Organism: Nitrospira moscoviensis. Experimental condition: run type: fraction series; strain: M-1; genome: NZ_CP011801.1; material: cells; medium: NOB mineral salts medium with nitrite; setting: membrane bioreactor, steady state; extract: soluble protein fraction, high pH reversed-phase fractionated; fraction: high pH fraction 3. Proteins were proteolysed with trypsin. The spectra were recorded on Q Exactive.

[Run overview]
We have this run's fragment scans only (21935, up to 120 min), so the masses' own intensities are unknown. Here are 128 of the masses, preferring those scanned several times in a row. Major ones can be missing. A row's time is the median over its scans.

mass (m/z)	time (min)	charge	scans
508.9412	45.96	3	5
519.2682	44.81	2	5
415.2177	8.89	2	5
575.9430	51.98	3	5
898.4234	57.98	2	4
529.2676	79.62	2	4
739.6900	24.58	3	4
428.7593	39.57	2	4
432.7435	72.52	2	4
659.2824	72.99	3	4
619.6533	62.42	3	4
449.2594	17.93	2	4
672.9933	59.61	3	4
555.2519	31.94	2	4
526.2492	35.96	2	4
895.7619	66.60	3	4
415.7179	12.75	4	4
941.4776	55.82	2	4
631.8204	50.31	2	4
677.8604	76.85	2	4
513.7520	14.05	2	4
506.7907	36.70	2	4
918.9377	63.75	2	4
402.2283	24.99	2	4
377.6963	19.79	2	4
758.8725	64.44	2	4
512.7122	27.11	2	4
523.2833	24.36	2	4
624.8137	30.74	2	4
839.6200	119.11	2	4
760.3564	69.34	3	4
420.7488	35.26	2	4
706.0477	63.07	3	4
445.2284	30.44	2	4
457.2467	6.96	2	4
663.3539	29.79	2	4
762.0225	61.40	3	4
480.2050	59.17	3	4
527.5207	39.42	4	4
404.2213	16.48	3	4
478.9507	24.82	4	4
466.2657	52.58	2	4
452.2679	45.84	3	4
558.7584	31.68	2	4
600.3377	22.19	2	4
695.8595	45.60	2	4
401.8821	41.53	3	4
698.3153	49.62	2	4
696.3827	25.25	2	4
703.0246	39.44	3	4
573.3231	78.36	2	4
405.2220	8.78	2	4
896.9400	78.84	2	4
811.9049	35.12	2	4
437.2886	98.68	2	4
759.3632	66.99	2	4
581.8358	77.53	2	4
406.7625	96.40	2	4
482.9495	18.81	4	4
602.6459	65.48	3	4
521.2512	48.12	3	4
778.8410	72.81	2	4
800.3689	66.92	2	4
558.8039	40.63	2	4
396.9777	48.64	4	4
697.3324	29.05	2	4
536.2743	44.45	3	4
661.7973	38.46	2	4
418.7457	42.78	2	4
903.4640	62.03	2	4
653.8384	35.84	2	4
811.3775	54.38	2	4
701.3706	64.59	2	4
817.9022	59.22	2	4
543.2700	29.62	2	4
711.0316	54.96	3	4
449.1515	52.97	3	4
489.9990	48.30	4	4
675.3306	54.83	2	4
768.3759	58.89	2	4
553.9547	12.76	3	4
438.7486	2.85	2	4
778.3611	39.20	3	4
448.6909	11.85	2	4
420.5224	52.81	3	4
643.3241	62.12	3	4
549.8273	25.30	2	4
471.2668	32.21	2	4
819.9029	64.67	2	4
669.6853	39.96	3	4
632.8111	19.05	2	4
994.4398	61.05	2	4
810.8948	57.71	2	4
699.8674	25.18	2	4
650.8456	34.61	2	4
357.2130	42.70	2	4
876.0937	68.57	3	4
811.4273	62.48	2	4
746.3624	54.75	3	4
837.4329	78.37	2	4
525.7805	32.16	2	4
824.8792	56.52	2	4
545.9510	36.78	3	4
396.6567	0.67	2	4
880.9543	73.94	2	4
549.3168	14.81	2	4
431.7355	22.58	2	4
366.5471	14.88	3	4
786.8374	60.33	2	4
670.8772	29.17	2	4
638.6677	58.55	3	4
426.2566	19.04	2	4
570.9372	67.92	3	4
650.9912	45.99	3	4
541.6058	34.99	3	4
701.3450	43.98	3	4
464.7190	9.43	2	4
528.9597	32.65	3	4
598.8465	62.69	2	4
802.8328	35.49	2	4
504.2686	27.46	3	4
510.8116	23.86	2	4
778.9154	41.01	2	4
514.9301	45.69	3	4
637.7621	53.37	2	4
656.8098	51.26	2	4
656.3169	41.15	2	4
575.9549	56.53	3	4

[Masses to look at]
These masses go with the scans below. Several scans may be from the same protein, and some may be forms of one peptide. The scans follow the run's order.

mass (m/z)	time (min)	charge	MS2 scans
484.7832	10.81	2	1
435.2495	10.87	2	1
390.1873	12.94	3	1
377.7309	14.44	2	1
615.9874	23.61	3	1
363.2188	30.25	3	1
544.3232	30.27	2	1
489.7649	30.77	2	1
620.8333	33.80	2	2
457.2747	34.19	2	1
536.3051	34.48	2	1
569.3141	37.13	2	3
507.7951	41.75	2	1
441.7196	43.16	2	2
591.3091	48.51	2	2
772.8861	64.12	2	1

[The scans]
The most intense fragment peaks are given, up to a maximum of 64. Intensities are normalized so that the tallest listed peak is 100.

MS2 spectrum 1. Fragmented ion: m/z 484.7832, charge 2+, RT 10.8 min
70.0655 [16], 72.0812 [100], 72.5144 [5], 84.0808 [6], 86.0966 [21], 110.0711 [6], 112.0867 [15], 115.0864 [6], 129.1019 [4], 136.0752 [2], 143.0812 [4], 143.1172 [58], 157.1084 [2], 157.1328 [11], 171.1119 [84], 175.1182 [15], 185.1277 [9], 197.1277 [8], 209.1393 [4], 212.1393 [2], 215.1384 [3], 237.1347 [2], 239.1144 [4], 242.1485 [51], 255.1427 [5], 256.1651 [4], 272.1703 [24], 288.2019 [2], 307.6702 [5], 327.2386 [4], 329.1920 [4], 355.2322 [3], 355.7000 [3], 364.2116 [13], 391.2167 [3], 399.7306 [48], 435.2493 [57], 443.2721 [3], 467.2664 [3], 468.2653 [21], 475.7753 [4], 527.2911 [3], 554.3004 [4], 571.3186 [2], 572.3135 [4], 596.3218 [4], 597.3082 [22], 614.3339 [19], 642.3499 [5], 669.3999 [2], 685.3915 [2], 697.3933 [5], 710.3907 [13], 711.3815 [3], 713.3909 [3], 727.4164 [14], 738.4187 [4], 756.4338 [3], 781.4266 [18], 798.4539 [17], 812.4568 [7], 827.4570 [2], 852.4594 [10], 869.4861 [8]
Call: VAALEGRPR (confidence 0.99)
From: UDP-3-O-acylglucosamine N-acyltransferase (lpxD, A0A0K2GBE5)
Identified fragments:
70.0655 [16] [imm. P], 72.0812 [100] [imm. V], 72.5144 [5] [n/a], 84.0808 [6] [n/a], 86.0966 [21] [imm. L/I], 110.0711 [6] [n/a], 112.0867 [15] [imm. R-NH3], 115.0864 [6] [internal-AA-CO], 129.1019 [4] [n/a], 136.0752 [2] [n/a], 143.0812 [4] [internal-AA], 143.1172 [58] [a2], 157.1084 [2] [y1-H2O], 157.1328 [11] [internal-AL-CO], 171.1119 [84] [b2], 175.1182 [15] [y1], 185.1277 [9] [internal-AL], 197.1277 [8] [n/a], 209.1393 [4] [n/a], 212.1393 [2] [n/a], 215.1384 [3] [n/a], 237.1347 [2] [n/a], 239.1144 [4] [n/a], 242.1485 [51] [b3], 255.1427 [5] [y2-NH3], 256.1651 [4] [internal-AAL], 272.1703 [24] [y2], 288.2019 [2] [n/a], 307.6702 [5] [y5²⁺], 327.2386 [4] [a4], 329.1920 [4] [n/a], 355.2322 [3] [b4], 355.7000 [3] [y6-NH3²⁺], 364.2116 [13] [y6²⁺], 391.2167 [3] [y7-NH3²⁺], 399.7306 [48] [y7²⁺], 435.2493 [57] [y8²⁺], 443.2721 [3] [n/a], 467.2664 [3] [n/a], 468.2653 [21] [y4-NH3], 475.7753 [4] [p-H2O²⁺], 527.2911 [3] [n/a], 554.3004 [4] [n/a], 571.3186 [2] [n/a], 572.3135 [4] [n/a], 596.3218 [4] [y5-H2O], 597.3082 [22] [y5-NH3], 614.3339 [19] [y5], 642.3499 [5] [n/a], 669.3999 [2] [a7], 685.3915 [2] [n/a], 697.3933 [5] [b7], 710.3907 [13] [y6-NH3], 711.3815 [3] [n/a], 713.3909 [3] [n/a], 727.4164 [14] [y6], 738.4187 [4] [n/a], 756.4338 [3] [n/a], 781.4266 [18] [y7-NH3], 798.4539 [17] [y7], 812.4568 [7] [n/a], 827.4570 [2] [n/a], 852.4594 [10] [y8-NH3], 869.4861 [8] [y8]

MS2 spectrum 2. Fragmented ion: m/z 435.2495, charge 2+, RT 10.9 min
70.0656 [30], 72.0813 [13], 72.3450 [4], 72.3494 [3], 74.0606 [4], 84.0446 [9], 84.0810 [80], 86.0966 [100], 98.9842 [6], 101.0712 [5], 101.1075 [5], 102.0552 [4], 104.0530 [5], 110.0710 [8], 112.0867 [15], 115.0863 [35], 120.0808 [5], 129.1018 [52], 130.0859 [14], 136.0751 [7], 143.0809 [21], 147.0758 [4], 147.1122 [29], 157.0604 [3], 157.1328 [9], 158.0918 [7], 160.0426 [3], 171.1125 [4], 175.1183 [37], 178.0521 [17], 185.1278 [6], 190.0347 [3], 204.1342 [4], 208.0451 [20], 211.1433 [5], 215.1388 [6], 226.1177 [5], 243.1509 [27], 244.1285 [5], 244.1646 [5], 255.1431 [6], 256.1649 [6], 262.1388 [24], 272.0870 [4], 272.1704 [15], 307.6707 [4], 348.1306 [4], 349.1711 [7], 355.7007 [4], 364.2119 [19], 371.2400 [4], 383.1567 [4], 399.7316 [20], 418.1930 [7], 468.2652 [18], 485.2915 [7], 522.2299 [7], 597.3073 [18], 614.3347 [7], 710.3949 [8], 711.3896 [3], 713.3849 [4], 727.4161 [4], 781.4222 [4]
Against scan 1, this peptide measures about 99.07 Da lighter. Recurring here: that scan's y1, y2, y5, y5²⁺, y6, y6²⁺ and y7²⁺. Shifted by that mass: that scan's b3 to 143.0809 (b2 here), b4 to 256.1649 (b3 here).
Call: AALEGRPR (confidence 0.99)
From: UDP-3-O-acylglucosamine N-acyltransferase (lpxD, A0A0K2GBE5)
Identified fragments:
70.0656 [30] [imm. P], 72.0813 [13] [n/a], 72.3450 [4] [n/a], 72.3494 [3] [n/a], 74.0606 [4] [n/a], 84.0446 [9] [imm. E-H2O], 84.0810 [80] [n/a], 86.0966 [100] [imm. L/I], 98.9842 [6] [n/a], 101.0712 [5] [n/a], 101.1075 [5] [n/a], 102.0552 [4] [imm. E], 104.0530 [5] [n/a], 110.0710 [8] [n/a], 112.0867 [15] [imm. R-NH3], 115.0863 [35] [a2], 120.0808 [5] [n/a], 129.1018 [52] [n/a], 130.0859 [14] [n/a], 136.0751 [7] [n/a], 143.0809 [21] [b2], 147.0758 [4] [n/a], 147.1122 [29] [n/a], 157.0604 [3] [n/a], 157.1328 [9] [internal-AL-CO], 158.0918 [7] [y1-NH3], 160.0426 [3] [n/a], 171.1125 [4] [n/a], 175.1183 [37] [y1], 178.0521 [17] [n/a], 185.1278 [6] [internal-AL], 190.0347 [3] [n/a], 204.1342 [4] [n/a], 208.0451 [20] [n/a], 211.1433 [5] [n/a], 215.1388 [6] [n/a], 226.1177 [5] [n/a], 243.1509 [27] [y4²⁺], 244.1285 [5] [n/a], 244.1646 [5] [n/a], 255.1431 [6] [y2-NH3], 256.1649 [6] [b3], 262.1388 [24] [n/a], 272.0870 [4] [n/a], 272.1704 [15] [y2], 307.6707 [4] [y5²⁺], 348.1306 [4] [n/a], 349.1711 [7] [n/a], 355.7007 [4] [y6-NH3²⁺], 364.2119 [19] [y6²⁺], 371.2400 [4] [n/a], 383.1567 [4] [n/a], 399.7316 [20] [y7²⁺], 418.1930 [7] [n/a], 468.2652 [18] [y4-NH3], 485.2915 [7] [y4], 522.2299 [7] [n/a], 597.3073 [18] [y5-NH3], 614.3347 [7] [y5], 710.3949 [8] [y6-NH3], 711.3896 [3] [n/a], 713.3849 [4] [n/a], 727.4161 [4] [y6], 781.4222 [4] [y7-NH3]

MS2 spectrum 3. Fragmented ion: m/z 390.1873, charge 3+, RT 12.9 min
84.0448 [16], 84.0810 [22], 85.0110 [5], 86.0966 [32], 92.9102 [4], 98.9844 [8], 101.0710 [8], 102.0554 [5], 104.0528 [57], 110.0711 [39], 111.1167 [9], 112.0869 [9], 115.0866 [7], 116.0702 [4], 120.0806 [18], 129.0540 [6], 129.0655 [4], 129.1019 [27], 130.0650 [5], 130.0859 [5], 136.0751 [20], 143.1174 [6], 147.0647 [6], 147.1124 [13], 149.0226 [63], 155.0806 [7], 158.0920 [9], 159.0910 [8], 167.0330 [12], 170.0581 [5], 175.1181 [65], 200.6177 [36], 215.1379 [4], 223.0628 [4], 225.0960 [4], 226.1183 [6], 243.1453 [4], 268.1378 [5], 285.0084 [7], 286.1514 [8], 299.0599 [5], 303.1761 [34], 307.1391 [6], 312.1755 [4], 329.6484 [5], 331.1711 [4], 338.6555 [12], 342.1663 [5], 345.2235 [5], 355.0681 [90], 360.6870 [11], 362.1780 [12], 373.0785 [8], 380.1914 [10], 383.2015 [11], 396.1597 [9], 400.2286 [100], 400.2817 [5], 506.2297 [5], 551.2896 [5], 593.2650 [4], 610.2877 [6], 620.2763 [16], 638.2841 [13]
Call: ELHSGNMPGAR (confidence 0.99)
From: Cobalamin biosynthesis protein CobD (cobD, A0A0K2GBL2)
Identified fragments:
84.0448 [16] [imm. E-H2O], 84.0810 [22] [n/a], 85.0110 [5] [n/a], 86.0966 [32] [imm. L/I], 92.9102 [4] [n/a], 98.9844 [8] [n/a], 101.0710 [8] [internal-GA-CO], 102.0554 [5] [a1], 104.0528 [57] [imm. M], 110.0711 [39] [imm. H], 111.1167 [9] [n/a], 112.0869 [9] [imm. R-NH3], 115.0866 [7] [n/a], 116.0702 [4] [n/a], 120.0806 [18] [n/a], 129.0540 [6] [n/a], 129.0655 [4] [internal-GA], 129.1019 [27] [n/a], 130.0650 [5] [n/a], 130.0859 [5] [n/a], 136.0751 [20] [n/a], 143.1174 [6] [n/a], 147.0647 [6] [n/a], 147.1124 [13] [n/a], 149.0226 [63] [n/a], 155.0806 [7] [internal-PG], 158.0920 [9] [y1-NH3], 159.0910 [8] [n/a], 167.0330 [12] [n/a], 170.0581 [5] [n/a], 175.1181 [65] [y1], 200.6177 [36] [y4²⁺], 215.1379 [4] [a2], 223.0628 [4] [n/a], 225.0960 [4] [internal-HS], 226.1183 [6] [internal-PGA], 243.1453 [4] [n/a], 268.1378 [5] [n/a], 285.0084 [7] [n/a], 286.1514 [8] [y3-NH3], 299.0599 [5] [n/a], 303.1761 [34] [y3], 307.1391 [6] [n/a], 312.1755 [4] [n/a], 329.6484 [5] [n/a], 331.1711 [4] [n/a], 338.6555 [12] [n/a], 342.1663 [5] [n/a], 345.2235 [5] [n/a], 355.0681 [90] [n/a], 360.6870 [11] [n/a], 362.1780 [12] [b3-H2O], 373.0785 [8] [n/a], 380.1914 [10] [b3], 383.2015 [11] [y4-NH3], 396.1597 [9] [internal-HSGN], 400.2286 [100] [y4], 400.2817 [5] [n/a], 506.2297 [5] [b5-H2O], 551.2896 [5] [n/a], 593.2650 [4] [n/a], 610.2877 [6] [a6], 620.2763 [16] [b6-H2O], 638.2841 [13] [b6]

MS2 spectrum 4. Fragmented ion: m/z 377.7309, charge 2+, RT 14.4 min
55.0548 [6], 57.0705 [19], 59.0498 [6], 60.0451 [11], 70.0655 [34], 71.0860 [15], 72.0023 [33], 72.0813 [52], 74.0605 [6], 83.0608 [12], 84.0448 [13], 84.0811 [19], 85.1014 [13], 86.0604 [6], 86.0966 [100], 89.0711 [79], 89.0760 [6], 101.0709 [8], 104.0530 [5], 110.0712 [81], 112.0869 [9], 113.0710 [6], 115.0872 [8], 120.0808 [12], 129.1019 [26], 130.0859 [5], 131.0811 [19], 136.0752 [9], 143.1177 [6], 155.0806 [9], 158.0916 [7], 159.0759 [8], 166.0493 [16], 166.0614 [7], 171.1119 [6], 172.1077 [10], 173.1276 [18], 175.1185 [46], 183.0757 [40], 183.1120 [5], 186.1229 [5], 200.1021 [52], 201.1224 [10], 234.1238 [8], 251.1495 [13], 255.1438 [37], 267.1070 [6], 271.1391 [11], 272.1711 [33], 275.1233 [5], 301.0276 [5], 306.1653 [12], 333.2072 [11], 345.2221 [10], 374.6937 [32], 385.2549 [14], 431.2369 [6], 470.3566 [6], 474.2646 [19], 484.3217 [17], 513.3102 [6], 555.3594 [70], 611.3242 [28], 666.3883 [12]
Call: AQAVIPR (confidence 0.99)
From: UDP-3-O-acylglucosamine N-acyltransferase (lpxD, A0A0K2GBE5)
Identified fragments:
55.0548 [6] [n/a], 57.0705 [19] [n/a], 59.0498 [6] [n/a], 60.0451 [11] [n/a], 70.0655 [34] [imm. P], 71.0860 [15] [n/a], 72.0023 [33] [n/a], 72.0813 [52] [imm. V], 74.0605 [6] [n/a], 83.0608 [12] [n/a], 84.0448 [13] [imm. Q-NH3], 84.0811 [19] [n/a], 85.1014 [13] [n/a], 86.0604 [6] [n/a], 86.0966 [100] [imm. L/I], 89.0711 [79] [n/a], 89.0760 [6] [n/a], 101.0709 [8] [imm. Q], 104.0530 [5] [n/a], 110.0712 [81] [n/a], 112.0869 [9] [imm. R-NH3], 113.0710 [6] [n/a], 115.0872 [8] [n/a], 120.0808 [12] [n/a], 129.1019 [26] [n/a], 130.0859 [5] [n/a], 131.0811 [19] [n/a], 136.0752 [9] [n/a], 143.1177 [6] [internal-AV-CO], 155.0806 [9] [n/a], 158.0916 [7] [y1-NH3], 159.0759 [8] [n/a], 166.0493 [16] [n/a], 166.0614 [7] [n/a], 171.1119 [6] [internal-AV], 172.1077 [10] [a2], 173.1276 [18] [n/a], 175.1185 [46] [y1], 183.0757 [40] [b2-NH3], 183.1120 [5] [n/a], 186.1229 [5] [n/a], 200.1021 [52] [b2], 201.1224 [10] [n/a], 234.1238 [8] [n/a], 251.1495 [13] [n/a], 255.1438 [37] [y2-NH3], 267.1070 [6] [n/a], 271.1391 [11] [b3], 272.1711 [33] [y2], 275.1233 [5] [n/a], 301.0276 [5] [n/a], 306.1653 [12] [n/a], 333.2072 [11] [n/a], 345.2221 [10] [n/a], 374.6937 [32] [n/a], 385.2549 [14] [y3], 431.2369 [6] [n/a], 470.3566 [6] [n/a], 474.2646 [19] [n/a], 484.3217 [17] [y4], 513.3102 [6] [n/a], 555.3594 [70] [y5], 611.3242 [28] [n/a], 666.3883 [12] [y6-NH3]

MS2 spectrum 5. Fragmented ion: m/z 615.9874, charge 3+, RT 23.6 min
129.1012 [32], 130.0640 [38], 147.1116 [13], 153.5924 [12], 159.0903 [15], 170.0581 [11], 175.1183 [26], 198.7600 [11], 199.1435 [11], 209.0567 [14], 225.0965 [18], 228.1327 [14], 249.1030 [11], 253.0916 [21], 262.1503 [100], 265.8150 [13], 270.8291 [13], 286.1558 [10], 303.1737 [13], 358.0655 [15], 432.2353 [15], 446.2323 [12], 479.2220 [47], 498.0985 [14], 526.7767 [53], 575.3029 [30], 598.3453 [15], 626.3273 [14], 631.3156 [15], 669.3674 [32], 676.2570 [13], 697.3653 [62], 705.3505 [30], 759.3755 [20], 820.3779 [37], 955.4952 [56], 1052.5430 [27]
Call: TRPSPSAPPPVQAEQQR (confidence 0.99)
From: Mannosylglycerate hydrolase MGH1-like glycoside hydrolase domain-containing protein (NITMOv2_0996, A0A0K2G902)
Identified fragments:
129.1012 [32] [n/a], 130.0640 [38] [n/a], 147.1116 [13] [n/a], 153.5924 [12] [n/a], 159.0903 [15] [n/a], 170.0581 [11] [n/a], 175.1183 [26] [y1], 198.7600 [11] [n/a], 199.1435 [11] [n/a], 209.0567 [14] [n/a], 225.0965 [18] [n/a], 228.1327 [14] [n/a], 249.1030 [11] [n/a], 253.0916 [21] [n/a], 262.1503 [100] [n/a], 265.8150 [13] [n/a], 270.8291 [13] [n/a], 286.1558 [10] [y2-NH3], 303.1737 [13] [y2], 358.0655 [15] [n/a], 432.2353 [15] [n/a], 446.2323 [12] [b9²⁺], 479.2220 [47] [n/a], 498.0985 [14] [n/a], 526.7767 [53] [y9²⁺], 575.3029 [30] [y10²⁺], 598.3453 [15] [n/a], 626.3273 [14] [b6], 631.3156 [15] [y5], 669.3674 [32] [a7], 676.2570 [13] [n/a], 697.3653 [62] [b7], 705.3505 [30] [n/a], 759.3755 [20] [y6], 820.3779 [37] [n/a], 955.4952 [56] [y8], 1052.5430 [27] [y9]

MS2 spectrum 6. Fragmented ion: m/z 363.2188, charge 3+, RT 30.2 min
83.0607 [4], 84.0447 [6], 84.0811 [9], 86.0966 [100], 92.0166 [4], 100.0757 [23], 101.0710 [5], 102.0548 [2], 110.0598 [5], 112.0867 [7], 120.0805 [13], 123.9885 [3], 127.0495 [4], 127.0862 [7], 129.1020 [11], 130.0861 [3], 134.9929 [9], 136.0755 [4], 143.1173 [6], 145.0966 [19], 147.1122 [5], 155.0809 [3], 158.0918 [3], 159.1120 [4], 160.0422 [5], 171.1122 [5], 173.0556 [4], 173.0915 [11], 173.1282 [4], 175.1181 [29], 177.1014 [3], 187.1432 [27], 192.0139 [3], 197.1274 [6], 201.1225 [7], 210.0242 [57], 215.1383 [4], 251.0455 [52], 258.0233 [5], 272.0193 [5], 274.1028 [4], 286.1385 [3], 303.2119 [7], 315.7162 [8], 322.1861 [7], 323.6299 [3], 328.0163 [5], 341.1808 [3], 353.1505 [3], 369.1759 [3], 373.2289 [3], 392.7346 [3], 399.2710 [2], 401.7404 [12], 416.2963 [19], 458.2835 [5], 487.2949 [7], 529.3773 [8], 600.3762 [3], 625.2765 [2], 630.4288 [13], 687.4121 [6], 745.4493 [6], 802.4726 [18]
Call: ATLGDTIIKR (confidence 0.99)
From: UDP-3-O-acylglucosamine N-acyltransferase (lpxD, A0A0K2GBE5)
Identified fragments:
83.0607 [4] [n/a], 84.0447 [6] [n/a], 84.0811 [9] [imm. K-NH3], 86.0966 [100] [imm. L/I], 92.0166 [4] [n/a], 100.0757 [23] [n/a], 101.0710 [5] [n/a], 102.0548 [2] [n/a], 110.0598 [5] [n/a], 112.0867 [7] [imm. R-NH3], 120.0805 [13] [n/a], 123.9885 [3] [n/a], 127.0495 [4] [n/a], 127.0862 [7] [n/a], 129.1020 [11] [n/a], 130.0861 [3] [n/a], 134.9929 [9] [n/a], 136.0755 [4] [n/a], 143.1173 [6] [internal-LG-CO], 145.0966 [19] [a2], 147.1122 [5] [n/a], 155.0809 [3] [b2-H2O], 158.0918 [3] [y1-NH3], 159.1120 [4] [n/a], 160.0422 [5] [n/a], 171.1122 [5] [internal-LG], 173.0556 [4] [internal-GD], 173.0915 [11] [b2], 173.1282 [4] [n/a], 175.1181 [29] [y1], 177.1014 [3] [n/a], 187.1432 [27] [internal-TL-CO], 192.0139 [3] [n/a], 197.1274 [6] [internal-TL-H2O], 201.1225 [7] [n/a], 210.0242 [57] [n/a], 215.1383 [4] [internal-TL], 251.0455 [52] [n/a], 258.0233 [5] [n/a], 272.0193 [5] [n/a], 274.1028 [4] [internal-GDT], 286.1385 [3] [internal-LGD], 303.2119 [7] [y2], 315.7162 [8] [y5²⁺], 322.1861 [7] [n/a], 323.6299 [3] [n/a], 328.0163 [5] [n/a], 341.1808 [3] [n/a], 353.1505 [3] [n/a], 369.1759 [3] [n/a], 373.2289 [3] [y6²⁺], 392.7346 [3] [y7-H2O²⁺], 399.2710 [2] [y3-NH3], 401.7404 [12] [y7²⁺], 416.2963 [19] [y3], 458.2835 [5] [y8²⁺], 487.2949 [7] [n/a], 529.3773 [8] [y4], 600.3762 [3] [n/a], 625.2765 [2] [n/a], 630.4288 [13] [y5], 687.4121 [6] [n/a], 745.4493 [6] [y6], 802.4726 [18] [y7]

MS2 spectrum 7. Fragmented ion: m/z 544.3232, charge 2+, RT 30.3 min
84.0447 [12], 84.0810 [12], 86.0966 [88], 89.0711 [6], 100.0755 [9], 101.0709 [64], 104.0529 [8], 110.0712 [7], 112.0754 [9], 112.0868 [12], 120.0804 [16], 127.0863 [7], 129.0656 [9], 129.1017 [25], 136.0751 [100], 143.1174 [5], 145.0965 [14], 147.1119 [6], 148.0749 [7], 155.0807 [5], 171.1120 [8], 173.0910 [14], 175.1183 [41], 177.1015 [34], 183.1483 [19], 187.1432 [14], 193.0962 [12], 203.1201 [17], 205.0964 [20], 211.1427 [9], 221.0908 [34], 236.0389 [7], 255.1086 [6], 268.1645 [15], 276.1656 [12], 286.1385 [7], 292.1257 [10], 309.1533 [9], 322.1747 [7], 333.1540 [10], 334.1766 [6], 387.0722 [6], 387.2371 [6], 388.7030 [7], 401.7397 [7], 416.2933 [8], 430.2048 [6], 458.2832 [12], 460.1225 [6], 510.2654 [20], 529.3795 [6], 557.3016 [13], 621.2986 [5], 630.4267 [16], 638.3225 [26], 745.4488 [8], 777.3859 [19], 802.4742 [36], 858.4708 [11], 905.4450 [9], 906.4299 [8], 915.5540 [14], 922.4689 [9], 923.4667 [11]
Same neutral mass as scan 6, at another charge and at about the same time. The peaks in common include that scan's y1, y3, y4, y5, y6, y7, y7²⁺ and y8²⁺.
Call: ATLGDTIIKR (confidence 0.99)
From: UDP-3-O-acylglucosamine N-acyltransferase (lpxD, A0A0K2GBE5)
Identified fragments:
84.0447 [12] [n/a], 84.0810 [12] [imm. K-NH3], 86.0966 [88] [imm. L/I], 89.0711 [6] [n/a], 100.0755 [9] [n/a], 101.0709 [64] [n/a], 104.0529 [8] [n/a], 110.0712 [7] [n/a], 112.0754 [9] [n/a], 112.0868 [12] [imm. R-NH3], 120.0804 [16] [n/a], 127.0863 [7] [n/a], 129.0656 [9] [n/a], 129.1017 [25] [n/a], 136.0751 [100] [n/a], 143.1174 [5] [n/a], 145.0965 [14] [a2], 147.1119 [6] [n/a], 148.0749 [7] [n/a], 155.0807 [5] [b2-H2O], 171.1120 [8] [n/a], 173.0910 [14] [b2], 175.1183 [41] [y1], 177.1015 [34] [n/a], 183.1483 [19] [n/a], 187.1432 [14] [n/a], 193.0962 [12] [n/a], 203.1201 [17] [n/a], 205.0964 [20] [n/a], 211.1427 [9] [n/a], 221.0908 [34] [n/a], 236.0389 [7] [n/a], 255.1086 [6] [n/a], 268.1645 [15] [b3-H2O], 276.1656 [12] [n/a], 286.1385 [7] [internal-LGD], 292.1257 [10] [n/a], 309.1533 [9] [n/a], 322.1747 [7] [n/a], 333.1540 [10] [n/a], 334.1766 [6] [n/a], 387.0722 [6] [n/a], 387.2371 [6] [n/a], 388.7030 [7] [n/a], 401.7397 [7] [y7²⁺], 416.2933 [8] [y3], 430.2048 [6] [n/a], 458.2832 [12] [y8²⁺], 460.1225 [6] [n/a], 510.2654 [20] [n/a], 529.3795 [6] [y4], 557.3016 [13] [n/a], 621.2986 [5] [n/a], 630.4267 [16] [y5], 638.3225 [26] [n/a], 745.4488 [8] [y6], 777.3859 [19] [n/a], 802.4742 [36] [y7], 858.4708 [11] [n/a], 905.4450 [9] [n/a], 906.4299 [8] [n/a], 915.5540 [14] [y8], 922.4689 [9] [n/a], 923.4667 [11] [n/a]

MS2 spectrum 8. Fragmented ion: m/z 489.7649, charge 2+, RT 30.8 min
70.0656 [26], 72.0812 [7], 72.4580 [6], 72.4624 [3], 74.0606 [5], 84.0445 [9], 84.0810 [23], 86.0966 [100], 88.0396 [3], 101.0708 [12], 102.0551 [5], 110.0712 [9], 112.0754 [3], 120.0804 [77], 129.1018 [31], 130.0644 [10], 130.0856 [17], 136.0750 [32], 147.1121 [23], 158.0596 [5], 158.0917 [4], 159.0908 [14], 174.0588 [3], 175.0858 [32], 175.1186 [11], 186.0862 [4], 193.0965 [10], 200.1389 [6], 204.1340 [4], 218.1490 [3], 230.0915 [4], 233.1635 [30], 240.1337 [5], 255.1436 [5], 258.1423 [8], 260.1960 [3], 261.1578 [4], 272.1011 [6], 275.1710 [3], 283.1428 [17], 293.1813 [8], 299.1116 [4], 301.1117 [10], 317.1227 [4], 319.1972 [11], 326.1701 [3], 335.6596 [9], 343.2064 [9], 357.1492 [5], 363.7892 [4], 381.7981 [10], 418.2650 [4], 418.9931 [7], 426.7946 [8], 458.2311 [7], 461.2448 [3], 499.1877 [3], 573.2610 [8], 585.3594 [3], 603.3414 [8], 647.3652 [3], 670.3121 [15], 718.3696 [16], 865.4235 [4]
Call: LFDGQVTAK (confidence 0.99)
From: AsmA domain-containing protein (NITMOv2_0201, A0A0K2G6P0)
Identified fragments:
70.0656 [26] [n/a], 72.0812 [7] [imm. V], 72.4580 [6] [n/a], 72.4624 [3] [n/a], 74.0606 [5] [imm. T], 84.0445 [9] [imm. Q-NH3], 84.0810 [23] [imm. K-NH3], 86.0966 [100] [imm. L/I], 88.0396 [3] [imm. D], 101.0708 [12] [imm. Q], 102.0551 [5] [n/a], 110.0712 [9] [n/a], 112.0754 [3] [n/a], 120.0804 [77] [imm. F], 129.1018 [31] [y1-H2O], 130.0644 [10] [n/a], 130.0856 [17] [y1-NH3], 136.0750 [32] [n/a], 147.1121 [23] [y1], 158.0596 [5] [n/a], 158.0917 [4] [internal-GQ-CO], 159.0908 [14] [n/a], 174.0588 [3] [n/a], 175.0858 [32] [n/a], 175.1186 [11] [n/a], 186.0862 [4] [internal-GQ], 193.0965 [10] [n/a], 200.1389 [6] [y2-H2O], 204.1340 [4] [n/a], 218.1490 [3] [y2], 230.0915 [4] [n/a], 233.1635 [30] [a2], 240.1337 [5] [n/a], 255.1436 [5] [n/a], 258.1423 [8] [n/a], 260.1960 [3] [n/a], 261.1578 [4] [b2], 272.1011 [6] [n/a], 275.1710 [3] [n/a], 283.1428 [17] [n/a], 293.1813 [8] [n/a], 299.1116 [4] [n/a], 301.1117 [10] [internal-DGQ], 317.1227 [4] [n/a], 319.1972 [11] [y3], 326.1701 [3] [n/a], 335.6596 [9] [n/a], 343.2064 [9] [n/a], 357.1492 [5] [n/a], 363.7892 [4] [n/a], 381.7981 [10] [n/a], 418.2650 [4] [y4], 418.9931 [7] [n/a], 426.7946 [8] [n/a], 458.2311 [7] [n/a], 461.2448 [3] [n/a], 499.1877 [3] [n/a], 573.2610 [8] [n/a], 585.3594 [3] [n/a], 603.3414 [8] [y6], 647.3652 [3] [n/a], 670.3121 [15] [n/a], 718.3696 [16] [y7], 865.4235 [4] [n/a]
Apparently also in the isolation window: FYPDDAPR, charge 2, m/z 490.73; its peaks: 175.1186 y1; 343.2064 y3; 458.2311 y4; 573.2610 y5; 670.3121 y6

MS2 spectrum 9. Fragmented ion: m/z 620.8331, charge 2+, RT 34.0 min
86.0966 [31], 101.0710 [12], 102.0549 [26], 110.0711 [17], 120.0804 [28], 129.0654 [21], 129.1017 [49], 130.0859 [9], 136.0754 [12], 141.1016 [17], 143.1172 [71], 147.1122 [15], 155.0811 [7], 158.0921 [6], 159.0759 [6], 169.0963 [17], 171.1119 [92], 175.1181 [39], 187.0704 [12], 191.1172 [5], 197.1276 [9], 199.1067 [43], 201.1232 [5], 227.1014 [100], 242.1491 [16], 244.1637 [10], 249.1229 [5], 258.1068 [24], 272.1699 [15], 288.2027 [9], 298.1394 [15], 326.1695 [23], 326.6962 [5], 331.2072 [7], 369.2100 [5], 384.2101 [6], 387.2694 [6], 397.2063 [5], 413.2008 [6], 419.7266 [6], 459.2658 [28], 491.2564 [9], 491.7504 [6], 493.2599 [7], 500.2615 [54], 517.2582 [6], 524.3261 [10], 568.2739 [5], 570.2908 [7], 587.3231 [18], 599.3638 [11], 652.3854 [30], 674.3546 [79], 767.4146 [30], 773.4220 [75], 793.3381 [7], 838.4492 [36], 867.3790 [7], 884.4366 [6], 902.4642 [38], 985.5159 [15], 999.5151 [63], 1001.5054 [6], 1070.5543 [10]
Call: GIAPEVSQGAGVR (confidence 0.99)
From: UDP-3-O-acylglucosamine N-acyltransferase (lpxD, A0A0K2GBE5)
Identified fragments:
86.0966 [31] [imm. L/I], 101.0710 [12] [imm. Q], 102.0549 [26] [imm. E], 110.0711 [17] [n/a], 120.0804 [28] [n/a], 129.0654 [21] [n/a], 129.1017 [49] [n/a], 130.0859 [9] [n/a], 136.0754 [12] [n/a], 141.1016 [17] [internal-AP-CO], 143.1172 [71] [a2], 147.1122 [15] [n/a], 155.0811 [7] [n/a], 158.0921 [6] [y1-NH3], 159.0759 [6] [n/a], 169.0963 [17] [internal-AP], 171.1119 [92] [b2], 175.1181 [39] [y1], 187.0704 [12] [n/a], 191.1172 [5] [n/a], 197.1276 [9] [n/a], 199.1067 [43] [internal-PE-CO], 201.1232 [5] [n/a], 227.1014 [100] [internal-PE], 242.1491 [16] [b3], 244.1637 [10] [n/a], 249.1229 [5] [n/a], 258.1068 [24] [n/a], 272.1699 [15] [n/a], 288.2027 [9] [n/a], 298.1394 [15] [internal-APE], 326.1695 [23] [internal-PEV], 326.6962 [5] [n/a], 331.2072 [7] [y3], 369.2100 [5] [n/a], 384.2101 [6] [n/a], 387.2694 [6] [n/a], 397.2063 [5] [internal-APEV], 413.2008 [6] [internal-PEVS], 419.7266 [6] [n/a], 459.2658 [28] [y5], 491.2564 [9] [y10-H2O²⁺], 491.7504 [6] [y10-NH3²⁺], 493.2599 [7] [n/a], 500.2615 [54] [y10²⁺], 517.2582 [6] [n/a], 524.3261 [10] [n/a], 568.2739 [5] [n/a], 570.2908 [7] [y6-NH3], 587.3231 [18] [y6], 599.3638 [11] [n/a], 652.3854 [30] [n/a], 674.3546 [79] [y7], 767.4146 [30] [n/a], 773.4220 [75] [y8], 793.3381 [7] [n/a], 838.4492 [36] [n/a], 867.3790 [7] [n/a], 884.4366 [6] [n/a], 902.4642 [38] [y9], 985.5159 [15] [n/a], 999.5151 [63] [y10], 1001.5054 [6] [n/a], 1070.5543 [10] [y11]
Apparently also in the isolation window: AGEFADGAHVLR, charge 2, m/z 621.81; its peaks: 129.0654 b2; 258.1068 b3; 288.2027 y2; 387.2694 y3; 524.3261 y4; 652.3854 y6; 767.4146 y7; 838.4492 y8; 985.5159 y9

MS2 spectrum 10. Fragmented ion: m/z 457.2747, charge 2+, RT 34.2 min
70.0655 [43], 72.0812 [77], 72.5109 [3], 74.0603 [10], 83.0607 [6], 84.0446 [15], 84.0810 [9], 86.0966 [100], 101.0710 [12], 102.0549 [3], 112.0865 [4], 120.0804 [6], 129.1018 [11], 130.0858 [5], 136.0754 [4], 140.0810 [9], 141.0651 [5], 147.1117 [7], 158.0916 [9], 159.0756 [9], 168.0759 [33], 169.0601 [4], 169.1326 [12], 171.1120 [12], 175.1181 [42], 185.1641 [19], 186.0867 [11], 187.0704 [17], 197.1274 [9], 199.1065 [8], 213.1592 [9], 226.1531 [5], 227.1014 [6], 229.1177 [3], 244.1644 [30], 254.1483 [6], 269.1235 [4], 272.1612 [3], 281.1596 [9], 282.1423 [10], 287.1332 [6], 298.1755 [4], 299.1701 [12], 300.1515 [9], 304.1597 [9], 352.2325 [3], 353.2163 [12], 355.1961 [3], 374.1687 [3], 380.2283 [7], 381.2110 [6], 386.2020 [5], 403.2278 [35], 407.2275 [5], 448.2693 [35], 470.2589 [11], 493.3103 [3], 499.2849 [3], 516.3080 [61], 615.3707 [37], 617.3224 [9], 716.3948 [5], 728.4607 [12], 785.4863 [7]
Call: QGLVIVER (confidence 0.99)
From: AsmA domain-containing protein (NITMOv2_0201, A0A0K2G6P0)
Identified fragments:
70.0655 [43] [n/a], 72.0812 [77] [imm. V], 72.5109 [3] [n/a], 74.0603 [10] [n/a], 83.0607 [6] [n/a], 84.0446 [15] [imm. E-H2O], 84.0810 [9] [n/a], 86.0966 [100] [imm. L/I], 101.0710 [12] [a1], 102.0549 [3] [imm. E], 112.0865 [4] [imm. R-NH3], 120.0804 [6] [n/a], 129.1018 [11] [n/a], 130.0858 [5] [n/a], 136.0754 [4] [n/a], 140.0810 [9] [n/a], 141.0651 [5] [n/a], 147.1117 [7] [n/a], 158.0916 [9] [a2], 159.0756 [9] [n/a], 168.0759 [33] [b2-H2O], 169.0601 [4] [b2-NH3], 169.1326 [12] [n/a], 171.1120 [12] [internal-GL], 175.1181 [42] [y1], 185.1641 [19] [internal-LV-CO], 186.0867 [11] [b2], 187.0704 [17] [n/a], 197.1274 [9] [n/a], 199.1065 [8] [n/a], 213.1592 [9] [internal-LV], 226.1531 [5] [n/a], 227.1014 [6] [n/a], 229.1177 [3] [internal-VE], 244.1644 [30] [n/a], 254.1483 [6] [n/a], 269.1235 [4] [n/a], 272.1612 [3] [n/a], 281.1596 [9] [b3-H2O], 282.1423 [10] [b3-NH3], 287.1332 [6] [y2-NH3], 298.1755 [4] [n/a], 299.1701 [12] [b3], 300.1515 [9] [n/a], 304.1597 [9] [y2], 352.2325 [3] [n/a], 353.2163 [12] [n/a], 355.1961 [3] [n/a], 374.1687 [3] [n/a], 380.2283 [7] [b4-H2O], 381.2110 [6] [b4-NH3], 386.2020 [5] [y3-NH3], 403.2278 [35] [y3], 407.2275 [5] [n/a], 448.2693 [35] [p-H2O²⁺], 470.2589 [11] [n/a], 493.3103 [3] [b5-H2O], 499.2849 [3] [y4-NH3], 516.3080 [61] [y4], 615.3707 [37] [y5], 617.3224 [9] [n/a], 716.3948 [5] [n/a], 728.4607 [12] [y6], 785.4863 [7] [y7]
Apparently also in the isolation window: TPVFPEPK, charge 2, m/z 457.75; its peaks: 147.1117 y1; 199.1065 b2; 244.1644 y2; 298.1755 b3; 470.2589 y4; 617.3224 y5; 716.3948 y6

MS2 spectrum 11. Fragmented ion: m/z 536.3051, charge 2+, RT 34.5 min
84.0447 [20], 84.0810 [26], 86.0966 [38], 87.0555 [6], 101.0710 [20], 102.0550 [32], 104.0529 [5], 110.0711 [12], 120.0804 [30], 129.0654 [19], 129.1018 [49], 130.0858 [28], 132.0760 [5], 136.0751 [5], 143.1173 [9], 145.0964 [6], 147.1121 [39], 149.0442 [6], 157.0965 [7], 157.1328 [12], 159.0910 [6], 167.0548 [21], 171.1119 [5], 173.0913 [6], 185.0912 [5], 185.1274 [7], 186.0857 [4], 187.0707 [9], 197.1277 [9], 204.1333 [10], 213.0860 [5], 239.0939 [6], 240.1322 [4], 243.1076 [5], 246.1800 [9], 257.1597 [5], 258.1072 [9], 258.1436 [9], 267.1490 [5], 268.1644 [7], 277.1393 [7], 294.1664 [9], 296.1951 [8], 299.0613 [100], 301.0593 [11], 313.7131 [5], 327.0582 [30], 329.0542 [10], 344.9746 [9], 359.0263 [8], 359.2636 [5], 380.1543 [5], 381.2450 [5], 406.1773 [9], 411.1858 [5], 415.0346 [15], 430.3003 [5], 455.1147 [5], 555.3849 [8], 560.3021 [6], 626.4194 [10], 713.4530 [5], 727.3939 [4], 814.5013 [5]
Call: AGETSPVALVK (confidence 0.99)
From: Orotate phosphoribosyltransferase (Modular protein) (NITMOv2_4557, A0A0K2GJ23)
Identified fragments:
84.0447 [20] [imm. E-H2O], 84.0810 [26] [imm. K-NH3], 86.0966 [38] [imm. L/I], 87.0555 [6] [n/a], 101.0710 [20] [a2], 102.0550 [32] [imm. E], 104.0529 [5] [n/a], 110.0711 [12] [n/a], 120.0804 [30] [n/a], 129.0654 [19] [b2], 129.1018 [49] [y1-H2O], 130.0858 [28] [y1-NH3], 132.0760 [5] [n/a], 136.0751 [5] [n/a], 143.1173 [9] [n/a], 145.0964 [6] [n/a], 147.1121 [39] [y1], 149.0442 [6] [n/a], 157.0965 [7] [n/a], 157.1328 [12] [n/a], 159.0910 [6] [n/a], 167.0548 [21] [n/a], 171.1119 [5] [n/a], 173.0913 [6] [n/a], 185.0912 [5] [n/a], 185.1274 [7] [n/a], 186.0857 [4] [n/a], 187.0707 [9] [n/a], 197.1277 [9] [n/a], 204.1333 [10] [n/a], 213.0860 [5] [n/a], 239.0939 [6] [n/a], 240.1322 [4] [n/a], 243.1076 [5] [n/a], 246.1800 [9] [y2], 257.1597 [5] [n/a], 258.1072 [9] [b3], 258.1436 [9] [n/a], 267.1490 [5] [n/a], 268.1644 [7] [internal-PVA], 277.1393 [7] [n/a], 294.1664 [9] [n/a], 296.1951 [8] [n/a], 299.0613 [100] [n/a], 301.0593 [11] [n/a], 313.7131 [5] [y6²⁺], 327.0582 [30] [n/a], 329.0542 [10] [n/a], 344.9746 [9] [n/a], 359.0263 [8] [n/a], 359.2636 [5] [y3], 380.1543 [5] [n/a], 381.2450 [5] [internal-PVAL], 406.1773 [9] [n/a], 411.1858 [5] [n/a], 415.0346 [15] [n/a], 430.3003 [5] [y4], 455.1147 [5] [n/a], 555.3849 [8] [n/a], 560.3021 [6] [n/a], 626.4194 [10] [y6], 713.4530 [5] [y7], 727.3939 [4] [n/a], 814.5013 [5] [y8]

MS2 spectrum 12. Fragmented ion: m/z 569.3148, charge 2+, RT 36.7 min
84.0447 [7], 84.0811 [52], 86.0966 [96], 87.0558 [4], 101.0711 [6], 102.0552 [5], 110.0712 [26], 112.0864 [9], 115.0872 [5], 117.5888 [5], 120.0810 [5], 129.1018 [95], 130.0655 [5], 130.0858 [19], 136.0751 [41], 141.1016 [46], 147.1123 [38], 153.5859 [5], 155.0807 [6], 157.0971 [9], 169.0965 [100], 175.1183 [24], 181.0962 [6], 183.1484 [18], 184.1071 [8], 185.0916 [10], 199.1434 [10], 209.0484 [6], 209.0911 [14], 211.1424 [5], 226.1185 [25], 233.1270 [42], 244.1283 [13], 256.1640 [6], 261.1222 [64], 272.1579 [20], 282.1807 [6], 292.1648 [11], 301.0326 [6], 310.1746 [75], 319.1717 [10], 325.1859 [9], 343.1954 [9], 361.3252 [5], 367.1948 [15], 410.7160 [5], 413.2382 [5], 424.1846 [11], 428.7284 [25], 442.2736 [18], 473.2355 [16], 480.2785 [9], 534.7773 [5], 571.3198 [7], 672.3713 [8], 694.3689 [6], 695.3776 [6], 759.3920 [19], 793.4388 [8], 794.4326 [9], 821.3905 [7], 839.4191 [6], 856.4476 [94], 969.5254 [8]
Call: APIPSTEGPLR (confidence 0.99)
From: AsmA domain-containing protein (NITMOv2_0201, A0A0K2G6P0)
Identified fragments:
84.0447 [7] [imm. E-H2O], 84.0811 [52] [n/a], 86.0966 [96] [imm. L/I], 87.0558 [4] [n/a], 101.0711 [6] [n/a], 102.0552 [5] [imm. E], 110.0712 [26] [n/a], 112.0864 [9] [imm. R-NH3], 115.0872 [5] [n/a], 117.5888 [5] [n/a], 120.0810 [5] [n/a], 129.1018 [95] [n/a], 130.0655 [5] [n/a], 130.0858 [19] [n/a], 136.0751 [41] [n/a], 141.1016 [46] [a2], 147.1123 [38] [n/a], 153.5859 [5] [n/a], 155.0807 [6] [n/a], 157.0971 [9] [n/a], 169.0965 [100] [b2], 175.1183 [24] [y1], 181.0962 [6] [n/a], 183.1484 [18] [n/a], 184.1071 [8] [n/a], 185.0916 [10] [n/a], 199.1434 [10] [n/a], 209.0484 [6] [n/a], 209.0911 [14] [n/a], 211.1424 [5] [n/a], 226.1185 [25] [n/a], 233.1270 [42] [n/a], 244.1283 [13] [n/a], 256.1640 [6] [n/a], 261.1222 [64] [n/a], 272.1579 [20] [n/a], 282.1807 [6] [b3], 292.1648 [11] [n/a], 301.0326 [6] [n/a], 310.1746 [75] [n/a], 319.1717 [10] [n/a], 325.1859 [9] [n/a], 343.1954 [9] [n/a], 361.3252 [5] [n/a], 367.1948 [15] [n/a], 410.7160 [5] [n/a], 413.2382 [5] [n/a], 424.1846 [11] [n/a], 428.7284 [25] [y8²⁺], 442.2736 [18] [y4], 473.2355 [16] [n/a], 480.2785 [9] [n/a], 534.7773 [5] [n/a], 571.3198 [7] [y5], 672.3713 [8] [y6], 694.3689 [6] [n/a], 695.3776 [6] [n/a], 759.3920 [19] [y7], 793.4388 [8] [n/a], 794.4326 [9] [n/a], 821.3905 [7] [n/a], 839.4191 [6] [y8-NH3], 856.4476 [94] [y8], 969.5254 [8] [y9]

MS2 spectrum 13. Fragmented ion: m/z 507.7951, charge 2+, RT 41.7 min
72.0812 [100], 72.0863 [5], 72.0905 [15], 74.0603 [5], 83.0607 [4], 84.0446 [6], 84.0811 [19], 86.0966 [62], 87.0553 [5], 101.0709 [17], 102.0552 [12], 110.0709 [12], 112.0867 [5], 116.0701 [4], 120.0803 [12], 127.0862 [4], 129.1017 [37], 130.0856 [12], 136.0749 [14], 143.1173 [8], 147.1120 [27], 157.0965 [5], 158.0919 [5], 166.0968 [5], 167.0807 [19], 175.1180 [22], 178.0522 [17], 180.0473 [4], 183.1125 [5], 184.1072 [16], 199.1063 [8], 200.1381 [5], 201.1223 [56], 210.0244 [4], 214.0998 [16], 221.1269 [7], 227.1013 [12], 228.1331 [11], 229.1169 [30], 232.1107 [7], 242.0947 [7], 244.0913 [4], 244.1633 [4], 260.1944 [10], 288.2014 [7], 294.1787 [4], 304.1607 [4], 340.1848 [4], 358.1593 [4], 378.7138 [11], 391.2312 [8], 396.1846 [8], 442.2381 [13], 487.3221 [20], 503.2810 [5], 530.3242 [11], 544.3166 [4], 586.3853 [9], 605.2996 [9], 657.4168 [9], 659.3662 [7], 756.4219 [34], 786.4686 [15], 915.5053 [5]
Call: VEEAVGGLLK (confidence 0.99)
From: AsmA domain-containing protein (NITMOv2_0201, A0A0K2G6P0)
Identified fragments:
72.0812 [100] [imm. V], 72.0863 [5] [n/a], 72.0905 [15] [n/a], 74.0603 [5] [n/a], 83.0607 [4] [n/a], 84.0446 [6] [imm. E-H2O], 84.0811 [19] [imm. K-NH3], 86.0966 [62] [imm. L/I], 87.0553 [5] [n/a], 101.0709 [17] [n/a], 102.0552 [12] [imm. E], 110.0709 [12] [n/a], 112.0867 [5] [n/a], 116.0701 [4] [n/a], 120.0803 [12] [n/a], 127.0862 [4] [n/a], 129.1017 [37] [y1-H2O], 130.0856 [12] [y1-NH3], 136.0749 [14] [n/a], 143.1173 [8] [n/a], 147.1120 [27] [y1], 157.0965 [5] [internal-VG], 158.0919 [5] [n/a], 166.0968 [5] [n/a], 167.0807 [19] [n/a], 175.1180 [22] [n/a], 178.0522 [17] [n/a], 180.0473 [4] [n/a], 183.1125 [5] [n/a], 184.1072 [16] [n/a], 199.1063 [8] [n/a], 200.1381 [5] [n/a], 201.1223 [56] [a2], 210.0244 [4] [n/a], 214.0998 [16] [n/a], 221.1269 [7] [n/a], 227.1013 [12] [n/a], 228.1331 [11] [internal-AVG], 229.1169 [30] [b2], 232.1107 [7] [n/a], 242.0947 [7] [n/a], 244.0913 [4] [n/a], 244.1633 [4] [y5²⁺], 260.1944 [10] [y2], 288.2014 [7] [n/a], 294.1787 [4] [n/a], 304.1607 [4] [n/a], 340.1848 [4] [n/a], 358.1593 [4] [b3], 378.7138 [11] [n/a], 391.2312 [8] [n/a], 396.1846 [8] [n/a], 442.2381 [13] [n/a], 487.3221 [20] [y5], 503.2810 [5] [n/a], 530.3242 [11] [n/a], 544.3166 [4] [n/a], 586.3853 [9] [y6], 605.2996 [9] [n/a], 657.4168 [9] [y7], 659.3662 [7] [n/a], 756.4219 [34] [n/a], 786.4686 [15] [y8], 915.5053 [5] [y9]

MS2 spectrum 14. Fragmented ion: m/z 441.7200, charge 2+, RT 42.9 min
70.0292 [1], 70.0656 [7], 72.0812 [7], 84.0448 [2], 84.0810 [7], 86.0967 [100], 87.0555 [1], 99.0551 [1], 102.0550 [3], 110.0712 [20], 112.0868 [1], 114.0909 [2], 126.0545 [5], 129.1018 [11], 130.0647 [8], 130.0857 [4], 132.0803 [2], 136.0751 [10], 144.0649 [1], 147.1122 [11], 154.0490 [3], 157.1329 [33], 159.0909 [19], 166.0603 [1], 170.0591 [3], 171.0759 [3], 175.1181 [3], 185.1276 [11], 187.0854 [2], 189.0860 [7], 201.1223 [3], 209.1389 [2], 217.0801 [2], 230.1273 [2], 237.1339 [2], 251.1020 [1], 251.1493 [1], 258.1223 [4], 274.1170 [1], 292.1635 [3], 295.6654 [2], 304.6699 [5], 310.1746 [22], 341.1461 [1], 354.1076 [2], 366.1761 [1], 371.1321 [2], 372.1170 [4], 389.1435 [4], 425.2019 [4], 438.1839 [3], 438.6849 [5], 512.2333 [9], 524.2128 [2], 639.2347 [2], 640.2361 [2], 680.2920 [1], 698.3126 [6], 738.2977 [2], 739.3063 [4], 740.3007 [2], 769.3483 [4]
Call: LAWSDYK (confidence 0.99)
From: Orotate phosphoribosyltransferase (Modular protein) (NITMOv2_4557, A0A0K2GJ23)
Identified fragments:
70.0292 [1] [n/a], 70.0656 [7] [n/a], 72.0812 [7] [n/a], 84.0448 [2] [n/a], 84.0810 [7] [imm. K-NH3], 86.0967 [100] [imm. L/I], 87.0555 [1] [n/a], 99.0551 [1] [n/a], 102.0550 [3] [n/a], 110.0712 [20] [n/a], 112.0868 [1] [n/a], 114.0909 [2] [n/a], 126.0545 [5] [n/a], 129.1018 [11] [y1-H2O], 130.0647 [8] [n/a], 130.0857 [4] [y1-NH3], 132.0803 [2] [n/a], 136.0751 [10] [imm. Y], 144.0649 [1] [n/a], 147.1122 [11] [y1], 154.0490 [3] [n/a], 157.1329 [33] [a2], 159.0909 [19] [imm. W], 166.0603 [1] [n/a], 170.0591 [3] [n/a], 171.0759 [3] [n/a], 175.1181 [3] [n/a], 185.1276 [11] [b2], 187.0854 [2] [n/a], 189.0860 [7] [n/a], 201.1223 [3] [n/a], 209.1389 [2] [n/a], 217.0801 [2] [n/a], 230.1273 [2] [internal-AW-CO], 237.1339 [2] [n/a], 251.1020 [1] [n/a], 251.1493 [1] [n/a], 258.1223 [4] [internal-AW], 274.1170 [1] [internal-WS], 292.1635 [3] [y2-H2O], 295.6654 [2] [n/a], 304.6699 [5] [n/a], 310.1746 [22] [y2], 341.1461 [1] [y5-NH3²⁺], 354.1076 [2] [n/a], 366.1761 [1] [n/a], 371.1321 [2] [internal-WSD-H2O], 372.1170 [4] [n/a], 389.1435 [4] [internal-WSD], 425.2019 [4] [y3], 438.1839 [3] [n/a], 438.6849 [5] [n/a], 512.2333 [9] [y4], 524.2128 [2] [n/a], 639.2347 [2] [n/a], 640.2361 [2] [n/a], 680.2920 [1] [n/a], 698.3126 [6] [y5], 738.2977 [2] [n/a], 739.3063 [4] [n/a], 740.3007 [2] [n/a], 769.3483 [4] [y6]

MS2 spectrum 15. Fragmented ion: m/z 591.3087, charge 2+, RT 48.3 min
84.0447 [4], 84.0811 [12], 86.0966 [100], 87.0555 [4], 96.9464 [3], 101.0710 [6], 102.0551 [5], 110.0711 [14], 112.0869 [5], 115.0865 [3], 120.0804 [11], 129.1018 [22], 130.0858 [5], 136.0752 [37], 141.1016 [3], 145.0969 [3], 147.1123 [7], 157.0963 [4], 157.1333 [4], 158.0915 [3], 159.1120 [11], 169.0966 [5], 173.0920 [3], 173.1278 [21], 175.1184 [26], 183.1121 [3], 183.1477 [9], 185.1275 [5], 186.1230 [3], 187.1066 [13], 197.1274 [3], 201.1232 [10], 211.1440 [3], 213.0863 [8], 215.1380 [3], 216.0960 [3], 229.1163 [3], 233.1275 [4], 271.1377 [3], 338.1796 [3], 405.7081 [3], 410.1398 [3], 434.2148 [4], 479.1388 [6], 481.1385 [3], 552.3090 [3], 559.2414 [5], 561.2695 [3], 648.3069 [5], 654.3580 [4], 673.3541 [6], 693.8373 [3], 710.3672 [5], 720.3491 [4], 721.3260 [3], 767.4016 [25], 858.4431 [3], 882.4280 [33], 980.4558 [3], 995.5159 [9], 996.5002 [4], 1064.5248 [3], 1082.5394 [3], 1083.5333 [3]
Call: VSIDGGTLTYR (confidence 0.99)
From: AsmA domain-containing protein (NITMOv2_0201, A0A0K2G6P0)
Identified fragments:
84.0447 [4] [n/a], 84.0811 [12] [n/a], 86.0966 [100] [imm. L/I], 87.0555 [4] [n/a], 96.9464 [3] [n/a], 101.0710 [6] [n/a], 102.0551 [5] [n/a], 110.0711 [14] [n/a], 112.0869 [5] [imm. R-NH3], 115.0865 [3] [n/a], 120.0804 [11] [n/a], 129.1018 [22] [n/a], 130.0858 [5] [n/a], 136.0752 [37] [imm. Y], 141.1016 [3] [n/a], 145.0969 [3] [n/a], 147.1123 [7] [n/a], 157.0963 [4] [n/a], 157.1333 [4] [n/a], 158.0915 [3] [y1-NH3], 159.1120 [11] [a2], 169.0966 [5] [b2-H2O], 173.0920 [3] [n/a], 173.1278 [21] [internal-SI-CO], 175.1184 [26] [y1], 183.1121 [3] [internal-SI-H2O], 183.1477 [9] [n/a], 185.1275 [5] [n/a], 186.1230 [3] [n/a], 187.1066 [13] [b2], 197.1274 [3] [internal-TL-H2O], 201.1232 [10] [internal-SI], 211.1440 [3] [n/a], 213.0863 [8] [n/a], 215.1380 [3] [internal-TL], 216.0960 [3] [internal-GGT], 229.1163 [3] [internal-ID], 233.1275 [4] [n/a], 271.1377 [3] [n/a], 338.1796 [3] [y2], 405.7081 [3] [n/a], 410.1398 [3] [n/a], 434.2148 [4] [n/a], 479.1388 [6] [n/a], 481.1385 [3] [n/a], 552.3090 [3] [y4], 559.2414 [5] [n/a], 561.2695 [3] [n/a], 648.3069 [5] [n/a], 654.3580 [4] [n/a], 673.3541 [6] [n/a], 693.8373 [3] [n/a], 710.3672 [5] [n/a], 720.3491 [4] [n/a], 721.3260 [3] [n/a], 767.4016 [25] [y7], 858.4431 [3] [n/a], 882.4280 [33] [y8], 980.4558 [3] [n/a], 995.5159 [9] [y9], 996.5002 [4] [n/a], 1064.5248 [3] [y10-H2O], 1082.5394 [3] [y10], 1083.5333 [3] [y10+i]

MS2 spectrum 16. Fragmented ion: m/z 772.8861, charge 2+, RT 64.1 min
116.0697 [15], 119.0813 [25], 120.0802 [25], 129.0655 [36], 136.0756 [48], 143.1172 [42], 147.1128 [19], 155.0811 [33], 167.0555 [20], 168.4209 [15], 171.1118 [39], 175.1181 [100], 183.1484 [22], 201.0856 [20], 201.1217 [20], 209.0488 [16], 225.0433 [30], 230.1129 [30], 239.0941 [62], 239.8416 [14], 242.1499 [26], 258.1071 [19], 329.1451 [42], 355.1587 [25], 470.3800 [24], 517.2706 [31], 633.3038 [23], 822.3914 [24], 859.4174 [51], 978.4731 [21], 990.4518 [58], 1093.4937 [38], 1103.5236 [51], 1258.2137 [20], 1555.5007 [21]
Call: IGAEALMQVDQVDR (confidence 0.90)
From: Putative Permease, YjgP/YjgQ family (NITMOv2_1858, A0A0K2GBF1)
Identified fragments:
116.0697 [15] [n/a], 119.0813 [25] [n/a], 120.0802 [25] [n/a], 129.0655 [36] [n/a], 136.0756 [48] [n/a], 143.1172 [42] [a2], 147.1128 [19] [n/a], 155.0811 [33] [n/a], 167.0555 [20] [n/a], 168.4209 [15] [n/a], 171.1118 [39] [b2], 175.1181 [100] [y1], 183.1484 [22] [n/a], 201.0856 [20] [n/a], 201.1217 [20] [n/a], 209.0488 [16] [n/a], 225.0433 [30] [n/a], 230.1129 [30] [n/a], 239.0941 [62] [n/a], 239.8416 [14] [n/a], 242.1499 [26] [b3], 258.1071 [19] [internal-GAE], 329.1451 [42] [internal-GAEA], 355.1587 [25] [n/a], 470.3800 [24] [n/a], 517.2706 [31] [y4], 633.3038 [23] [n/a], 822.3914 [24] [n/a], 859.4174 [51] [y7], 978.4731 [21] [n/a], 990.4518 [58] [y8], 1093.4937 [38] [n/a], 1103.5236 [51] [n/a], 1258.2137 [20] [n/a], 1555.5007 [21] [n/a]

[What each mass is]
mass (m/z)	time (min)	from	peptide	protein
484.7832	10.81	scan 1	VAALEGRPR	lpxD
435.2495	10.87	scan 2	AALEGRPR	lpxD
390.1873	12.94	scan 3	ELHSGNMPGAR	cobD
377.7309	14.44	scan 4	AQAVIPR	lpxD
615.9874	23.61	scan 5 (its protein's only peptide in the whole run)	TRPSPSAPPPVQAEQQR	Mannosylglycerate hydrolase MGH1-like glycoside hydrolase domain-containing protein (A0A0K2G902) (rests on one peptide)
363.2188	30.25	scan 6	ATLGDTIIKR	lpxD
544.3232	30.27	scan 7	ATLGDTIIKR	lpxD
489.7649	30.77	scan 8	LFDGQVTAK	AsmA domain-containing protein (A0A0K2G6P0)
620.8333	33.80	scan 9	GIAPEVSQGAGVR	lpxD
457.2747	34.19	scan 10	QGLVIVER	AsmA domain-containing protein (A0A0K2G6P0)
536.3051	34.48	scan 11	AGETSPVALVK	Orotate phosphoribosyltransferase (Modular protein) (A0A0K2GJ23)
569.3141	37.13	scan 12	APIPSTEGPLR	AsmA domain-containing protein (A0A0K2G6P0)
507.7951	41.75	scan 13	VEEAVGGLLK	AsmA domain-containing protein (A0A0K2G6P0)
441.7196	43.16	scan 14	LAWSDYK	Orotate phosphoribosyltransferase (Modular protein) (A0A0K2GJ23)
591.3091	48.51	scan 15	VSIDGGTLTYR	AsmA domain-containing protein (A0A0K2G6P0)
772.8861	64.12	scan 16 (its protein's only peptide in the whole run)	IGAEALMQVDQVDR	Putative Permease, YjgP/YjgQ family (A0A0K2GBF1) (rests on one peptide)

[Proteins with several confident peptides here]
- Scans 1, 2, 4, 6, 7 and 9: 5 peptides of UDP-3-O-acylglucosamine N-acyltransferase (lpxD, A0A0K2GBE5). These scans cover residues 104-116, 223-232, 320-326 and 341-349 of its 363 residues.
- Scans 8, 10, 12, 13 and 15: 5 peptides of AsmA domain-containing protein (NITMOv2_0201, A0A0K2G6P0). These scans cover residues 140-150, 160-170, 302-310, 423-430 and 518-527 of its 549 residues.
- Scans 11 and 14: 2 peptides of Orotate phosphoribosyltransferase (Modular protein) (NITMOv2_4557, A0A0K2GJ23). These scans cover residues 37-43 and 141-151 of its 169 residues.